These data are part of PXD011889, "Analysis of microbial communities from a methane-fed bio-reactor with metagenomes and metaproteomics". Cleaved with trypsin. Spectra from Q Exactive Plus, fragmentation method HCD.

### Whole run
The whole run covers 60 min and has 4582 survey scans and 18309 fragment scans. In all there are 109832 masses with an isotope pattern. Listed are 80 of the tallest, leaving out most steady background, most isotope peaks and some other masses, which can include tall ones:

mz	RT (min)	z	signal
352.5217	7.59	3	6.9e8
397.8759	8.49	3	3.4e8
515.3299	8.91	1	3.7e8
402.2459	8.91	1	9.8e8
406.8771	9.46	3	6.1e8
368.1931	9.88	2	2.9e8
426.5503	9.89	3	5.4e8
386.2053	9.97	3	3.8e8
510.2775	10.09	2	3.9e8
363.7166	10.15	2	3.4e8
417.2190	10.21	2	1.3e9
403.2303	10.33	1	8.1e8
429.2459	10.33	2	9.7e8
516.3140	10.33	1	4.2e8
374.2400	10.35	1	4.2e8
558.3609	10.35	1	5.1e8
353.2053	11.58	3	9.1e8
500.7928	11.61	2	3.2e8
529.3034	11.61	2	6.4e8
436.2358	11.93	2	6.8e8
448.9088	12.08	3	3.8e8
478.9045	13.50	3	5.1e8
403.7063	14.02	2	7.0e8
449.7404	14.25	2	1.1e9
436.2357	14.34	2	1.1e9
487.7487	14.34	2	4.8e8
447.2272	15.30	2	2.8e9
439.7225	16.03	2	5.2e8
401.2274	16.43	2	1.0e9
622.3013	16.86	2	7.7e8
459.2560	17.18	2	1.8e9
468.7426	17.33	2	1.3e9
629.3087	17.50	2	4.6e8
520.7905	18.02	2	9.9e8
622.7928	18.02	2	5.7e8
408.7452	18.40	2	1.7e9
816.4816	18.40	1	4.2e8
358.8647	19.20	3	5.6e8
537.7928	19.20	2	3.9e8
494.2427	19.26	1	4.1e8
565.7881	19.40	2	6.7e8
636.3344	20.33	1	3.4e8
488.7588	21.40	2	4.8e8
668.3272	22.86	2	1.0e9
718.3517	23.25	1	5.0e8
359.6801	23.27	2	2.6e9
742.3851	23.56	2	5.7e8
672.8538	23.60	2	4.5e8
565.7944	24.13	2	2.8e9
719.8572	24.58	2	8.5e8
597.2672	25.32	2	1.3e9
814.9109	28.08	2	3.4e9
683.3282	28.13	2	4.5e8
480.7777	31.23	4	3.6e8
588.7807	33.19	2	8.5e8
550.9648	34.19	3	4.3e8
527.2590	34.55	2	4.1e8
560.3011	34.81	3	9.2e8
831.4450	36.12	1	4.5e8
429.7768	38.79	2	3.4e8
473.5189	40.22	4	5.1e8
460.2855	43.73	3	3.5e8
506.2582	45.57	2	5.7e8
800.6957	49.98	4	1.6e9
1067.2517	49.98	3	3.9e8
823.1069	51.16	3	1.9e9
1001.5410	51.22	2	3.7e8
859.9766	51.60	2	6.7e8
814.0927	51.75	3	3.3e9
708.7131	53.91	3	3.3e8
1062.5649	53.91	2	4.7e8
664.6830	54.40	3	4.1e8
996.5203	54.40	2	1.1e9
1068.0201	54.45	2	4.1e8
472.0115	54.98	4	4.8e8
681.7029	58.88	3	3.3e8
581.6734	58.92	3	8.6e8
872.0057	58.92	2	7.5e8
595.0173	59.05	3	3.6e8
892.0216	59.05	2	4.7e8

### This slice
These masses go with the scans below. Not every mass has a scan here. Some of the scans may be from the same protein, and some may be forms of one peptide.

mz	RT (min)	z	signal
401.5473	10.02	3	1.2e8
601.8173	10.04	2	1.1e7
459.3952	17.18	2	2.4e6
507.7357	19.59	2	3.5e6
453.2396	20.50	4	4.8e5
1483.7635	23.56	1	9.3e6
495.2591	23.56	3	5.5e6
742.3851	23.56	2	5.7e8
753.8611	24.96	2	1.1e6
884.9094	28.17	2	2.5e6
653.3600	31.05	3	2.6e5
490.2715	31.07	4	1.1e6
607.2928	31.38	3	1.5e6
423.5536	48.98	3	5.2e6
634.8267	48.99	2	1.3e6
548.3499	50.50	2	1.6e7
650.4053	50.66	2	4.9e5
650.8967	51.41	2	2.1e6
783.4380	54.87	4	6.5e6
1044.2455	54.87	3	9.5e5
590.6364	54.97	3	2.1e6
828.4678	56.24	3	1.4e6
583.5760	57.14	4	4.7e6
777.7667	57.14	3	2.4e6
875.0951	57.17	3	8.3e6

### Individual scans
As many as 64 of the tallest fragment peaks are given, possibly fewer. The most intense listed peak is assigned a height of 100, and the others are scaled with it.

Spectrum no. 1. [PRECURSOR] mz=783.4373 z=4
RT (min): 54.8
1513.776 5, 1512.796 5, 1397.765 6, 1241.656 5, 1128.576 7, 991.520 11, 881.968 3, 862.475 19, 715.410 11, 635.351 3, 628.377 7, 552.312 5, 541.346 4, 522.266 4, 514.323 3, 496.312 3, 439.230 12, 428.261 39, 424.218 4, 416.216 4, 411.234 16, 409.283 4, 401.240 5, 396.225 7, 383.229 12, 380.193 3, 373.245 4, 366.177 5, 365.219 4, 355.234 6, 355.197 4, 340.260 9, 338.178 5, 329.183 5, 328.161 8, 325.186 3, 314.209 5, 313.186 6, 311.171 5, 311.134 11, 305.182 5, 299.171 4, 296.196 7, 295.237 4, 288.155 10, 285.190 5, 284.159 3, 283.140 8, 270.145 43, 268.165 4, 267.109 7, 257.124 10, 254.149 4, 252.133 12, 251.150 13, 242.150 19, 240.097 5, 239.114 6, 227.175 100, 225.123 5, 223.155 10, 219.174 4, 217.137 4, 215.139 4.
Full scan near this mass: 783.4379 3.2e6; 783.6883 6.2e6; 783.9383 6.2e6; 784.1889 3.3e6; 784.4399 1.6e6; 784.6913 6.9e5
What it could be:
* ILLSSLQGAAITSIHIDGVLHEFSSIPGVR (prob. 90%)
Peak annotations:
428.261 y4
541.346 y5
628.377 y6
715.410 y7
862.475 y8
991.520 y9
1128.576 y10
1241.656 y11
1397.765 y13
881.968 y16++
227.175 b2
340.260 b3
514.323 b5
411.234 y4-NH3
409.283 b4-H2O
496.312 b5-H2O
215.139 internal IT
223.155 internal IH-CO
239.114 internal HE-CO
242.150 internal LQ
251.150 internal IH
254.149 internal PGV
257.124 internal QGA
267.109 internal HE
268.165 internal IPG
270.145 internal LSS-H2O
288.155 internal LSS
296.196 internal LLS-H2O
299.171 internal LQG
311.171 internal SLQ-H2O
313.186 internal GAAI
314.209 internal LLS
328.161 internal QGAA
329.183 internal SLQ
355.197 internal SIPG
366.177 internal HID
380.193 internal LHE
401.240 internal LLSS
416.216 internal SSLQ
439.230 internal TSIH

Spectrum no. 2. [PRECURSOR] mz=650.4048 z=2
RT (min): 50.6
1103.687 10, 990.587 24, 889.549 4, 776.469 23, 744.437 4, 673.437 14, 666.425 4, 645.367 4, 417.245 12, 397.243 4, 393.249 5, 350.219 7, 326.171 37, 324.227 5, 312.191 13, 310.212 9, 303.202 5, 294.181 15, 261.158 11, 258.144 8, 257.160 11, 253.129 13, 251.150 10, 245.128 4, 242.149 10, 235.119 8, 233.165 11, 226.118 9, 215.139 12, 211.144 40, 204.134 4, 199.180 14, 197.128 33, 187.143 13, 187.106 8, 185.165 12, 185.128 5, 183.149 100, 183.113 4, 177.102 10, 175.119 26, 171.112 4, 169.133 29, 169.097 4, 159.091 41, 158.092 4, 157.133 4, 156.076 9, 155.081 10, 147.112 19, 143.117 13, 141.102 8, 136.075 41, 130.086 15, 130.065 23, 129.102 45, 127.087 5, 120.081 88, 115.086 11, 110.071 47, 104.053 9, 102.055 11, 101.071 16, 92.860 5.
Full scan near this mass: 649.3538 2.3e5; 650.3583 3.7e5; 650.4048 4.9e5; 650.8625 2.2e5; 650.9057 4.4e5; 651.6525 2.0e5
What it could be:
* VPLTIFLVNGVK (prob. 99%)
Peak annotations:
147.112 y1
303.202 y3
417.245 y4
776.469 y7
889.549 y8
990.587 y9
1103.687 y10
197.128 b2
310.212 b3
129.102 y1-H2O
130.086 y1-NH3
393.249 b4-H2O
169.133 a2
294.181 internal PLT-H2O
312.191 internal PLT
120.081 immonium F

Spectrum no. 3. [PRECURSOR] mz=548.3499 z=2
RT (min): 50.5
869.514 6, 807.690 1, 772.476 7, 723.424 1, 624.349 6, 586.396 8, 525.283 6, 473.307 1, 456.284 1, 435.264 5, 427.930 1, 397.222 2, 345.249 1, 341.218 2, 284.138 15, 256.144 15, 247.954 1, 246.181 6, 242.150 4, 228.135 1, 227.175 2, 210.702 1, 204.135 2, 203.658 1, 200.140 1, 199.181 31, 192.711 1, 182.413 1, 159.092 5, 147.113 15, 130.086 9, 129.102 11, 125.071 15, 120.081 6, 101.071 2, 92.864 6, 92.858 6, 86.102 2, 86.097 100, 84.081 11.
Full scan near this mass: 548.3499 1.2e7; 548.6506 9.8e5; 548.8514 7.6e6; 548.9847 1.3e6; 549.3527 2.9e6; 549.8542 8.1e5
What it could be:
* LLPWLQVVK (prob. 99%)
Peak annotations:
147.113 y1
246.181 y2
345.249 y3
473.307 y4
586.396 y5
772.476 y6
869.514 y7
435.264 y7++
227.175 b2
129.102 y1-H2O
130.086 y1-NH3
456.284 y4-NH3
199.181 a2
200.140 internal QV-CO
228.135 internal QV
242.150 internal LQ
256.144 internal PW-CO
284.138 internal PW
341.218 internal LQV
397.222 internal LPW
525.283 internal PWLQ
624.349 internal PWLQV
84.081 immonium K-NH3
86.097 immonium L/I
101.071 immonium Q
159.092 immonium W

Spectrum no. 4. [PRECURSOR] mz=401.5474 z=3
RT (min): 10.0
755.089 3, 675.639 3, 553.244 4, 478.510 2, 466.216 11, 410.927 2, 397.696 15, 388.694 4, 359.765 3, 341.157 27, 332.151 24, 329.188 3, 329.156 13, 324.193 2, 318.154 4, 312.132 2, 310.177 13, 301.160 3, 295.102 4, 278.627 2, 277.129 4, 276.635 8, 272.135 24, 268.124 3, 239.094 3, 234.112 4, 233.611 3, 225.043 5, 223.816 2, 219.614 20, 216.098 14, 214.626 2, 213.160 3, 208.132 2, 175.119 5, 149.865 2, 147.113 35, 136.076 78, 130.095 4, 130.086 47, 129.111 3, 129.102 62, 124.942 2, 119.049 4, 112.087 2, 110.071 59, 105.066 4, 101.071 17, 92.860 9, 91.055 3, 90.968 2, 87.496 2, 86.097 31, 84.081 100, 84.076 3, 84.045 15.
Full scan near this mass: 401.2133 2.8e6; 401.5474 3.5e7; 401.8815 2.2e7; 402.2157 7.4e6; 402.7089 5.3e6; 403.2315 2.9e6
What it could be:
* RDGHSQLVYK (prob. 99%)
Peak annotations:
147.113 y1
310.177 y2
272.135 b2
329.156 b3
466.216 b4
233.611 b4++
553.244 b5
277.129 b5++
341.157 b6++
397.696 b7++
129.102 y1-H2O
130.086 y1-NH3
312.132 b3-NH3
268.124 b5-H2O++
332.151 b6-H2O++
388.694 b7-H2O++
129.111 a1
301.160 a3
213.160 internal LV
216.098 internal SQ
84.045 immonium Q-NH3
84.081 immonium K-NH3
86.097 immonium L/I
101.071 immonium Q
110.071 immonium H
112.087 immonium R-NH3
136.076 immonium Y

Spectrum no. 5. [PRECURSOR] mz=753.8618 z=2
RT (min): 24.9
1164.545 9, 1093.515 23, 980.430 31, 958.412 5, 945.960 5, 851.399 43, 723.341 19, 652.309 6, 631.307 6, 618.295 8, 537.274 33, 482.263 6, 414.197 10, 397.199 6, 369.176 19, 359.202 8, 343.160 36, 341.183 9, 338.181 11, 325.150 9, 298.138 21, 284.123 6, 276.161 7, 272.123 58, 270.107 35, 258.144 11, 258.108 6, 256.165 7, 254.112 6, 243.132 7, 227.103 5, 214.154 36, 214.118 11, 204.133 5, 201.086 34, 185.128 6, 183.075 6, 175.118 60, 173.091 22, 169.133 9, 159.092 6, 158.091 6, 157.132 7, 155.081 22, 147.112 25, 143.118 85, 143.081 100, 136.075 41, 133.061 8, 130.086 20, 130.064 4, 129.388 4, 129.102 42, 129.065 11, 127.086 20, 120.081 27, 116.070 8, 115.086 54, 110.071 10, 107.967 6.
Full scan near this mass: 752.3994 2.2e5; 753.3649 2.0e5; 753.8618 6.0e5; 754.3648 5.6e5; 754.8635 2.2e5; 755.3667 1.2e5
What it could be:
* AAEAALEQADAQYR (prob. 99%)
Peak annotations:
175.118 y1
338.181 y2
537.274 y4
652.309 y5
723.341 y6
851.399 y7
980.430 y8
1093.515 y9
1164.545 y10
618.295 y11++
143.081 b2
272.123 b3
343.160 b4
414.197 b5
158.091 y1-NH3
254.112 b3-H2O
325.150 b4-H2O
115.086 a2
157.132 internal AL-CO
173.091 internal AE-CO
183.075 internal AE-H2O
185.128 internal AL
201.086 internal AE
243.132 internal LE
256.165 internal AAL
258.108 internal EQ
136.075 immonium Y

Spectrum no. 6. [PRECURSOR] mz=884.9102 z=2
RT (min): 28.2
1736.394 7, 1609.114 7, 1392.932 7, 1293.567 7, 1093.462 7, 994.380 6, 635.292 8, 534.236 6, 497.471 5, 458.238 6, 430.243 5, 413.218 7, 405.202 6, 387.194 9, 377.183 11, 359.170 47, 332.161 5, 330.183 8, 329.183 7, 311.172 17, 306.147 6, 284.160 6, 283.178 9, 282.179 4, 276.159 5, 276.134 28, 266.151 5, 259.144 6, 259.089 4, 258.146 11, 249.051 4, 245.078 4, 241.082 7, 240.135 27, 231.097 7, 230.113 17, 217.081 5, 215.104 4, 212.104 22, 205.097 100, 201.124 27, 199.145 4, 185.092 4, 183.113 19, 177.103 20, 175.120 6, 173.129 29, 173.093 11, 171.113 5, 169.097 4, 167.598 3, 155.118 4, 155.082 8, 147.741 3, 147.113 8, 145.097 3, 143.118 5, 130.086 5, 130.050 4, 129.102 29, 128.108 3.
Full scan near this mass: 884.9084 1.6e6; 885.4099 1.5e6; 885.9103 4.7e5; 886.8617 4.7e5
What it could be:
* FGATVTVVDEDTEEEK (prob. 99%)
Peak annotations:
147.113 y1
276.159 y2
405.202 y3
534.236 y4
635.292 y5
994.380 y8
1093.462 y9
1293.567 y11
205.097 b2
276.134 b3
377.183 b4
129.102 y1-H2O
130.086 y1-NH3
258.146 y2-H2O
387.194 y3-H2O
359.170 b4-H2O
458.238 b5-H2O
177.103 a2
145.097 internal AT-CO
155.082 internal AT-H2O
173.093 internal AT
173.129 internal TV-CO
183.113 internal TV-H2O
199.145 internal VV
201.124 internal TV
212.104 internal GAT-H2O
215.104 internal VD
217.081 internal DT
230.113 internal GAT
231.097 internal TE
245.078 internal DE
329.183 internal GATV

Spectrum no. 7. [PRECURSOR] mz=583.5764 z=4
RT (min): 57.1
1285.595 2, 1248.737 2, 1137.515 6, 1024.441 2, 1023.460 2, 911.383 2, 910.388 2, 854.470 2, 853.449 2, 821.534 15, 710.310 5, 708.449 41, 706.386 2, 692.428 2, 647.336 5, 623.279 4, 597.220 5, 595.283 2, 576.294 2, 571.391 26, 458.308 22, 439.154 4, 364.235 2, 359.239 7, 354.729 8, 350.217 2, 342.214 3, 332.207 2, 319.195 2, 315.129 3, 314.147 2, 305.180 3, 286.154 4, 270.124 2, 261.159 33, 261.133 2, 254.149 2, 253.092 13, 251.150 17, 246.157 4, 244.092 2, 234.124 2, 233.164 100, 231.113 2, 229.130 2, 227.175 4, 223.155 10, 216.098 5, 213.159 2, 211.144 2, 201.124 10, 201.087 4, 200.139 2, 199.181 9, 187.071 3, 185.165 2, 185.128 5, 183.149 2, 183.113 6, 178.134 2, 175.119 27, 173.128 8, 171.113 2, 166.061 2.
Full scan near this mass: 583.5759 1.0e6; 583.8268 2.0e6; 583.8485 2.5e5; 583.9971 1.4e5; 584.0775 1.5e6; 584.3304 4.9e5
What it could be:
* IFISAGEHDLAENIIHLVLAR (prob. 90%)
Peak annotations:
175.119 y1
246.157 y2
359.239 y3
458.308 y4
571.391 y5
708.449 y6
354.729 y6++
821.534 y7
1248.737 y11
261.159 b2
229.130 y2-NH3
342.214 y3-NH3
233.164 a2
173.128 internal IS-CO
183.113 internal IS-H2O
185.128 internal LA
185.165 internal LV-CO
187.071 internal GE
199.181 internal II-CO
201.087 internal AE
201.124 internal IS
213.159 internal LV
216.098 internal SAG
223.155 internal IH-CO
227.175 internal II
244.092 internal EN
251.150 internal IH
253.092 internal HD
315.129 internal AEN
350.217 internal HLV
364.235 internal IIH
439.154 internal GEHD

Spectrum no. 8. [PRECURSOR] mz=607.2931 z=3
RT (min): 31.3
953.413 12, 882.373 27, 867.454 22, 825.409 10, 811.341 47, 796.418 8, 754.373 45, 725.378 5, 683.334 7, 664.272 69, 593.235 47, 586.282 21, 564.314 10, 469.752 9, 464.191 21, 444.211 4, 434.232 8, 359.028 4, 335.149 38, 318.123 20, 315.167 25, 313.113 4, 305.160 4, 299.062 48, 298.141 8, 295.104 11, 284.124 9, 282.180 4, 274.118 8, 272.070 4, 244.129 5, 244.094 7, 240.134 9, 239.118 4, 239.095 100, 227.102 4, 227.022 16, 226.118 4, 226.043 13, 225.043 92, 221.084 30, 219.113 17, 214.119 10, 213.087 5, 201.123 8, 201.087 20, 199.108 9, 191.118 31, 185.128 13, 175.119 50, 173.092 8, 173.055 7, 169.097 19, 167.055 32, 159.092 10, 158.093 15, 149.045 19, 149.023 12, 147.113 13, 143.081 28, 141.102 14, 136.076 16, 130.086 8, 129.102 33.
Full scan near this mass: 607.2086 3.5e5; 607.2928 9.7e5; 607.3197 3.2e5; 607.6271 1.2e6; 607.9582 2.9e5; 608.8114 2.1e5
What it could be:
* AAAEKDPALAAFAEEC[Carbamidomethyl]R (prob. 99%)
Peak annotations:
175.119 y1
335.149 y2
464.191 y3
593.235 y4
664.272 y5
811.341 y6
882.373 y7
953.413 y8
143.081 b2
214.119 b3
586.282 b6
683.334 b7
754.373 b8
867.454 b9
434.232 b9++
469.752 b10++
158.093 y1-NH3
318.123 y2-NH3
141.102 internal PA-CO
169.097 internal PA
173.092 internal AE-CO
185.128 internal AL
191.118 internal AF-CO
201.087 internal AE
213.087 internal DP
219.113 internal AF
244.129 internal KD
282.180 internal PAL
284.124 internal DPA
444.211 internal AEKD

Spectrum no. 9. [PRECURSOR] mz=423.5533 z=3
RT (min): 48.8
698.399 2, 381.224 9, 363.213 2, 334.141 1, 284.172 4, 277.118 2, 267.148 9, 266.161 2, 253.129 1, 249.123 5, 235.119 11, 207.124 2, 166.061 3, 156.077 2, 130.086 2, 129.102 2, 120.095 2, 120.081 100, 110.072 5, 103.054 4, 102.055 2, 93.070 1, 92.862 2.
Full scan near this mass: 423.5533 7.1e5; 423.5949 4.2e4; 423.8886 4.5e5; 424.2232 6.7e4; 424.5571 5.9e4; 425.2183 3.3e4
What it could be:
* FFFEGFLPHK (prob. 90%)
Peak annotations:
284.172 y2
381.224 y3
698.399 y6
129.102 y1-H2O
130.086 y1-NH3
266.161 y2-H2O
363.213 y3-H2O
267.148 a2
207.124 internal PH-CO
235.119 internal PH
249.123 internal FE-CO
277.118 internal FE
334.141 internal FEG
102.055 immonium E
110.072 immonium H
120.081 immonium F

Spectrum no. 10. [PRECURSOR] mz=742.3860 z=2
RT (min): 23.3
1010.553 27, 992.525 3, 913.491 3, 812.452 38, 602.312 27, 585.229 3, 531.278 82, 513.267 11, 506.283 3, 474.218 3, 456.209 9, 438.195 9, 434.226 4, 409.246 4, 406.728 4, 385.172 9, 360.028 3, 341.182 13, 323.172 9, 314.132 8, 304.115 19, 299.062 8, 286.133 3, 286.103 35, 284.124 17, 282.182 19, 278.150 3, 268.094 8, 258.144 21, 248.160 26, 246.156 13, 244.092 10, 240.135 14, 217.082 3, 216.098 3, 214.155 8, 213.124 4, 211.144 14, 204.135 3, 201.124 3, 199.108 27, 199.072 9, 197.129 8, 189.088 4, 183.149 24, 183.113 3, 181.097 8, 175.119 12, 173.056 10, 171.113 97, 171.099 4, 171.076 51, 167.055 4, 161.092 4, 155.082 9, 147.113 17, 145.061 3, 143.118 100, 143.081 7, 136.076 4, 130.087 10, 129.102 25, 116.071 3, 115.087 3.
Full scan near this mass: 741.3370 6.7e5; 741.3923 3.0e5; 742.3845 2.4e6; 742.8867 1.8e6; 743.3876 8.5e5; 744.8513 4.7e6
What it could be:
* GLSTDPTPIAPGETK (prob. 99%)
Peak annotations:
147.113 y1
248.160 y2
434.226 y4
531.278 y5
602.312 y6
812.452 y8
406.728 y8++
913.491 y9
1010.553 y10
171.113 b2
258.144 b3
474.218 b5
129.102 y1-H2O
130.087 y1-NH3
513.267 y5-H2O
240.135 b3-H2O
341.182 b4-H2O
456.209 b5-H2O
143.118 a2
155.082 internal PG
161.092 internal ST-CO
171.076 internal ST-H2O
181.097 internal PT-H2O
183.113 internal LS-H2O
183.149 internal PI-CO
189.088 internal ST
199.072 internal TD-H2O
199.108 internal PT
201.124 internal LS
211.144 internal PI
217.082 internal TD
282.182 internal PIA
284.124 internal PGE
286.103 internal STD-H2O
304.115 internal STD
314.132 internal TDP
385.172 internal PGET
409.246 internal PTPI

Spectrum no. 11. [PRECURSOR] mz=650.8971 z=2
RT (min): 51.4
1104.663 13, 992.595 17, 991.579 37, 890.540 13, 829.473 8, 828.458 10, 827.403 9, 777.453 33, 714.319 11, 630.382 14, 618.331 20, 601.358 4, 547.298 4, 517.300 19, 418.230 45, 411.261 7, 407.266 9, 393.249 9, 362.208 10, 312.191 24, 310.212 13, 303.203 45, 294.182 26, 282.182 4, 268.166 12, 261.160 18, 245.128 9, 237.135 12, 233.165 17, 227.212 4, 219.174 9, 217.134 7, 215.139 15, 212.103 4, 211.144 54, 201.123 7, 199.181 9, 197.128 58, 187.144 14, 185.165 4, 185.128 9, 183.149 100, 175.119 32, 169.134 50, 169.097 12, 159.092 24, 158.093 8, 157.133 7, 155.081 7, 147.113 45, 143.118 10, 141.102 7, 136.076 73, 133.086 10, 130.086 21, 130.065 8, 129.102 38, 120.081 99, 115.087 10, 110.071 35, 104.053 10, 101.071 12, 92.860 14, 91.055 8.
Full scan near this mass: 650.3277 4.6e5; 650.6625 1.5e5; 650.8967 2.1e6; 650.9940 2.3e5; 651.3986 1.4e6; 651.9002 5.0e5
Compared with scan 2, the neutral mass is about 0.98 Da heavier. The peaks in common include that scan's b2, b3, y1 and y3. Shifted by that mass: scan 2's y4 to 418.230, y7 to 777.453, y8 to 890.540, y9 to 991.579, y10 to 1104.663.
What it could be:
* VPLTIFLVN[Deamidated]GVK (prob. 99%)
Peak annotations:
147.113 y1
303.203 y3
418.230 y4
517.300 y5
630.382 y6
777.453 y7
890.540 y8
991.579 y9
1104.663 y10
601.358 y11++
197.128 b2
310.212 b3
411.261 b4
129.102 y1-H2O
130.086 y1-NH3
393.249 b4-H2O
169.134 a2
183.149 internal PL-CO
187.144 internal LT-CO
211.144 internal PL
215.139 internal LT
233.165 internal IF-CO
261.160 internal IF
294.182 internal PLT-H2O
312.191 internal PLT
362.208 internal TIF
120.081 immonium F

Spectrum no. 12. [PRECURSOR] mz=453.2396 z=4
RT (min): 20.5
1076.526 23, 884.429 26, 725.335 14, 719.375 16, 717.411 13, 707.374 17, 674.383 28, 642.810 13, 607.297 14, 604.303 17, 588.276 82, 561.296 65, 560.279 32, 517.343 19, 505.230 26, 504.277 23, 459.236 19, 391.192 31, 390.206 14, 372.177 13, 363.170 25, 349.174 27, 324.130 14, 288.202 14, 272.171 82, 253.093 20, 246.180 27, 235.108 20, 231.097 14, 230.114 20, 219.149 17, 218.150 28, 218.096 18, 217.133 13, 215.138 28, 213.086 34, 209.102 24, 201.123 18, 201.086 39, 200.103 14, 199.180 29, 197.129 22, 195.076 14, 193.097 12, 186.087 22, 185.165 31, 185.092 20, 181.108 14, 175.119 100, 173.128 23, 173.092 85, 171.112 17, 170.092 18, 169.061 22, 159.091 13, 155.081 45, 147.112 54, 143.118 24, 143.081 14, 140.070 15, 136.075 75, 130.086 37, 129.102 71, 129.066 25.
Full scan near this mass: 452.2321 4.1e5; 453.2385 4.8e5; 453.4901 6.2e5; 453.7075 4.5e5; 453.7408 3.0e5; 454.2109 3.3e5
What it could be:
* AEILVAHDADEETIRK (prob. 90%)
Peak annotations:
147.112 y1
517.343 y4
1076.526 y9
607.297 y10++
642.810 y11++
201.086 b2
129.102 y1-H2O
130.086 y1-NH3
173.092 a2

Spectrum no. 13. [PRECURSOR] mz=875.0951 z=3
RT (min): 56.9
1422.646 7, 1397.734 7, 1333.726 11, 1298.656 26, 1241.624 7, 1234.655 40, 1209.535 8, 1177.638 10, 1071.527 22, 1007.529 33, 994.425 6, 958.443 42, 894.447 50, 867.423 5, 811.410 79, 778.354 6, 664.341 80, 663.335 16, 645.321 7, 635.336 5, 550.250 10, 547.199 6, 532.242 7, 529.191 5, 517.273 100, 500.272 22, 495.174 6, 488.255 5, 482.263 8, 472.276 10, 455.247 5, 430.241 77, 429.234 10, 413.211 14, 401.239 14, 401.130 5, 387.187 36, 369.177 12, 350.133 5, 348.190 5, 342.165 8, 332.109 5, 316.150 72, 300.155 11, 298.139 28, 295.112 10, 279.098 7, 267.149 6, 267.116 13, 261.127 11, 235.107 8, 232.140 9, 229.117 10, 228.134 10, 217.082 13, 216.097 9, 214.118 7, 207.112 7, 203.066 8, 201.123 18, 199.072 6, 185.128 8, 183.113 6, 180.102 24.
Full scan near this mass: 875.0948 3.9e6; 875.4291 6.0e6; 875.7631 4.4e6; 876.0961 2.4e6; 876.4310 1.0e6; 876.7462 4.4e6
What it could be:
* LSDLAYDTDSQIGGLLM[Oxidation]FFSPTGR via the M+3 peak (prob. 99%)
Peak annotations:
232.140 y2
430.241 y4
517.273 y5
664.341 y6
811.410 y7
958.443 y8
1071.527 y9
1241.624 y11
1298.656 y12
201.123 b2
316.150 b3
429.234 b4
500.272 b5
663.335 b6
778.354 b7
1209.535 b11
413.211 y4-NH3
207.112 y4-NH3++
894.447 y8-CH4SO
1007.529 y9-CH4SO
1177.638 y11-CH4SO
1234.655 y12-CH4SO
183.113 b2-H2O
298.139 b3-H2O
482.263 b5-H2O
645.321 b6-H2O
401.239 a4
472.276 a5
635.336 a6
185.128 internal LA
199.072 internal DT-H2O
203.066 internal SD
216.097 internal SQ
217.082 internal DT
228.134 internal IGG
229.117 internal DL
235.107 internal AY
261.127 internal LM[Oxidation]
267.116 internal M[Oxidation]F-CO
279.098 internal YD
295.112 internal M[Oxidation]F
300.155 internal DLA
332.109 internal DTD
348.190 internal LAY
350.133 internal AYD
387.187 internal SDLA
495.174 internal YDTD

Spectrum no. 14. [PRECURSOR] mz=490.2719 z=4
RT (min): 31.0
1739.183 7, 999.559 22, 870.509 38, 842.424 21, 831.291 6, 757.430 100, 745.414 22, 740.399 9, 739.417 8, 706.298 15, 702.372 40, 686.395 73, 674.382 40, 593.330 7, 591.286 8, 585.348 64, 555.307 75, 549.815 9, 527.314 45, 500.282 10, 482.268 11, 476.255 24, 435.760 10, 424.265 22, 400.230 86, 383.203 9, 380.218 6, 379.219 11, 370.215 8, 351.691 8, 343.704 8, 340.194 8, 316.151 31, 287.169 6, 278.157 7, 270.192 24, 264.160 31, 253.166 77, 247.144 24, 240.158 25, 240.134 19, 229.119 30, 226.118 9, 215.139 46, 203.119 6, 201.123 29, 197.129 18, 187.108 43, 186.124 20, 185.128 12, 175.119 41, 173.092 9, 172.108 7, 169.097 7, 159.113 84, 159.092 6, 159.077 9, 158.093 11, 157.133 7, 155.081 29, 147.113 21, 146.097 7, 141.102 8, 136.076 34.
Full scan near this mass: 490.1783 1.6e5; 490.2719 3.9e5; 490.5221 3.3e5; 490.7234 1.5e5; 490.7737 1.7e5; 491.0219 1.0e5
What it could be:
* LRPGMFASVEIATGKPQR (prob. 99%)
Peak annotations:
175.119 y1
400.230 y3
585.348 y5
686.395 y6
343.704 y6++
757.430 y7
379.219 y7++
870.509 y8
435.760 y8++
999.559 y9
500.282 y9++
549.815 y10++
593.330 y11++
270.192 b2
424.265 b4
555.307 b5
278.157 b5++
702.372 b6
351.691 b6++
158.093 y1-NH3
383.203 y3-NH3
739.417 y7-H2O
740.399 y7-NH3
370.215 y7-H2O++
253.166 b2-NH3
842.424 b8-H2O
527.314 a5
674.382 a6
155.081 internal PG
157.133 internal IA-CO
159.077 internal AS
159.113 internal SV-CO
169.097 internal SV-H2O
173.092 internal AT
185.128 internal IA
186.124 internal GK
187.108 internal SV
201.123 internal VE-CO
226.118 internal PQ
229.119 internal VE
287.169 internal TGK
316.151 internal SVE

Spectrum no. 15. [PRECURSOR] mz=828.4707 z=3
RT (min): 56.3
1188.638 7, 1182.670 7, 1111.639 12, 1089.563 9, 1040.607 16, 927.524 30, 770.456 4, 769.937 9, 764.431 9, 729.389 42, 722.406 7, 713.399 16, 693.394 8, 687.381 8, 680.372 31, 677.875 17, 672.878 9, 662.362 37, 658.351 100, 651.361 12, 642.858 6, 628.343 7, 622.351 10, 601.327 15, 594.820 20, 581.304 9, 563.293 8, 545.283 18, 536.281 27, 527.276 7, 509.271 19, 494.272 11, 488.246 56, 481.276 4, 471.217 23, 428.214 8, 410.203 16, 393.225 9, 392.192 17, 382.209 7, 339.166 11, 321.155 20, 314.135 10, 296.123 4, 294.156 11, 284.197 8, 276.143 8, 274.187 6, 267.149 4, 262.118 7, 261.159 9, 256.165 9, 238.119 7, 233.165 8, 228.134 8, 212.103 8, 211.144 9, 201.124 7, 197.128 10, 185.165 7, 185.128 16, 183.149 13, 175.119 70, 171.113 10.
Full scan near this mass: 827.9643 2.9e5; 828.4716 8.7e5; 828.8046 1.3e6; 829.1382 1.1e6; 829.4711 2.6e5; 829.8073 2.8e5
What it could be:
* GVHVTSVPGPSAVLAALVVAGLPTDR (prob. 99%)
Peak annotations:
175.119 y1
488.246 y4
601.327 y5
658.351 y6
729.389 y7
927.524 y9
1040.607 y10
1111.639 y11
1182.670 y12
294.156 b3
393.225 b4
494.272 b5
581.304 b6
680.372 b7
1089.563 b12
545.283 b12++
1188.638 b13
594.820 b13++
651.361 b14++
722.406 b16++
471.217 y4-NH3
276.143 b3-H2O
563.293 b6-H2O
662.362 b7-H2O
536.281 b12-H2O++
677.875 b15-H2O++
713.399 b16-H2O++
769.937 b17-H2O++
171.113 internal AV
183.149 internal LP-CO
185.128 internal LA
197.128 internal VP
201.124 internal VT
211.144 internal LP
228.134 internal VAG
256.165 internal LAA
284.197 internal AVL
296.123 internal PTD-H2O
314.135 internal PTD
339.166 internal PGPS
410.203 internal PGPSA
509.271 internal PGPSAV

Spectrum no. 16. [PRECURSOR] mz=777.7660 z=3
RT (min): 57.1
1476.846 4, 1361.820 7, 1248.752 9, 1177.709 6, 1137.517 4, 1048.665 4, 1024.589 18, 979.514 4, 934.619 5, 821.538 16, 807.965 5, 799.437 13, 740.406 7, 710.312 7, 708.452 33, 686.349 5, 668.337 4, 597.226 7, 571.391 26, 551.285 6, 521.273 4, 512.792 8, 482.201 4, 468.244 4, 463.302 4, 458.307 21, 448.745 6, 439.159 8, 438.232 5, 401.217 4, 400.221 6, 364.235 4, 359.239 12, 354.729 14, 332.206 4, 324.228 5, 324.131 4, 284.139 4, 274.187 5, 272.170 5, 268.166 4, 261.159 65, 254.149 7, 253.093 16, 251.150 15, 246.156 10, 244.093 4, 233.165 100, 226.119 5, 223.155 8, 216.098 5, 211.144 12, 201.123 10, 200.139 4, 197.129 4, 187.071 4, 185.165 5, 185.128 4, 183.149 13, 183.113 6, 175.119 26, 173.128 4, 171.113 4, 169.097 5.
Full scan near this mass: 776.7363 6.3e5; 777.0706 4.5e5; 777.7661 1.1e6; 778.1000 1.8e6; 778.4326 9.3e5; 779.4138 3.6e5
The same neutral mass as scan 7, at another charge and at about the same time. The peaks in common include that scan's y2, y3, y4, y5, y6, y6++, y7 and y11.
What it could be:
* IFISAGEHDLAENIIHLVLAR (prob. 99%)
Peak annotations:
175.119 y1
246.156 y2
359.239 y3
458.307 y4
571.391 y5
708.452 y6
354.729 y6++
821.538 y7
934.619 y8
1048.665 y9
1177.709 y10
1248.752 y11
1361.820 y12
1476.846 y13
979.514 y18++
261.159 b2
233.165 a2
173.128 internal IS-CO
183.113 internal IS-H2O
185.128 internal LA
187.071 internal GE
201.123 internal IS
216.098 internal SAG
223.155 internal IH-CO
244.093 internal EN
251.150 internal IH
253.093 internal HD
324.131 internal GEH
364.235 internal IIH
439.159 internal GEHD
463.302 internal IHLV

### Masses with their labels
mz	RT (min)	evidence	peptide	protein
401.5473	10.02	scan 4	RDGHSQLVYK	hfq
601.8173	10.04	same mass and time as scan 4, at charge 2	RDGHSQLVYK	hfq
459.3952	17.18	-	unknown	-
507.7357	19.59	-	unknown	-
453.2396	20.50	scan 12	AEILVAHDADEETIRK	leuS
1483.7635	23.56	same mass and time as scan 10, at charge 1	GLSTDPTPIAPGETK	Methane monooxygenase/ammonia monooxygenase subunit B (A0ABX6EKH0)
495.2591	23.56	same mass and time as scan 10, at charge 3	GLSTDPTPIAPGETK	Methane monooxygenase/ammonia monooxygenase subunit B (A0ABX6EKH0)
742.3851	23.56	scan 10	GLSTDPTPIAPGETK	Methane monooxygenase/ammonia monooxygenase subunit B (A0ABX6EKH0)
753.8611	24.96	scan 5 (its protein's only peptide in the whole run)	AAEAALEQADAQYR	Histidine kinase (A0A9W6LT52) (rests on one peptide)
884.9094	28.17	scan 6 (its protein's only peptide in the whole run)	FGATVTVVDEDTEEEK	greA (rests on one peptide)
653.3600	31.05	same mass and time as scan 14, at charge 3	LRPGMFASVEIATGKPQR	Efflux RND transporter periplasmic adaptor subunit (A0ABX6EIZ3)
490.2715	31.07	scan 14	LRPGMFASVEIATGKPQR	Efflux RND transporter periplasmic adaptor subunit (A0ABX6EIZ3)
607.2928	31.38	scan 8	AAAEKDPALAAFAEEC[Carbamidomethyl]R	a variant or close relative of leuS
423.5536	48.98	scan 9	FFFEGFLPHK	rsmI
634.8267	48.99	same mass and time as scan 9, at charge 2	FFFEGFLPHK	rsmI
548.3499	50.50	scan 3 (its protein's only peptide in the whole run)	LLPWLQVVK	Aspartate/glutamate/uridylate kinase domain-containing protein (A0A9W6GY40) (rests on one peptide)
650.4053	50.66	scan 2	VPLTIFLVNGVK	hfq
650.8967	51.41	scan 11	VPLTIFLVN[Deamidated]GVK	hfq
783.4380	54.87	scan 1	ILLSSLQGAAITSIHIDGVLHEFSSIPGVR	rpoA
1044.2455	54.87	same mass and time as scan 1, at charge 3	ILLSSLQGAAITSIHIDGVLHEFSSIPGVR	rpoA
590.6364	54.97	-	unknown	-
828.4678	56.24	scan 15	GVHVTSVPGPSAVLAALVVAGLPTDR	rsmI
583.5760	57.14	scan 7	IFISAGEHDLAENIIHLVLAR	3-methylmercaptopropionyl-CoA dehydrogenase (A0A9W6LTH2)
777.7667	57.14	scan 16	IFISAGEHDLAENIIHLVLAR	3-methylmercaptopropionyl-CoA dehydrogenase (A0A9W6LTH2)
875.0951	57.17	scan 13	LSDLAYDTDSQIGGLLM[Oxidation]FFSPTGR via the M+3 peak	Methane monooxygenase/ammonia monooxygenase subunit B (A0ABX6EKH0)

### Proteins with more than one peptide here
- Scans 2, 4 and 11: 2 peptides of RNA-binding protein Hfq (hfq, A0A9W6GUX6, Methylocystis echinoides). These scans cover residues 22-33 and 50-59 of its 87 residues.
- Scans 8 and 12: 2 peptides of Leucine--tRNA ligase (leuS, A0A9W6LT46, Methylocystis echinoides) or of its close relatives.
- Scans 9 and 15: 2 peptides of Ribosomal RNA small subunit methyltransferase I (rsmI, A0ABX6EE28, Methylocystis rosea). These scans cover residues 128-163 of its 307 residues.
- Scans 10 and 13: 2 peptides of Methane monooxygenase/ammonia monooxygenase subunit B (F7D13_05015, A0ABX6EKH0, Methylocystis rosea). These scans cover residues 347-361 and 377-400 of its 420 residues.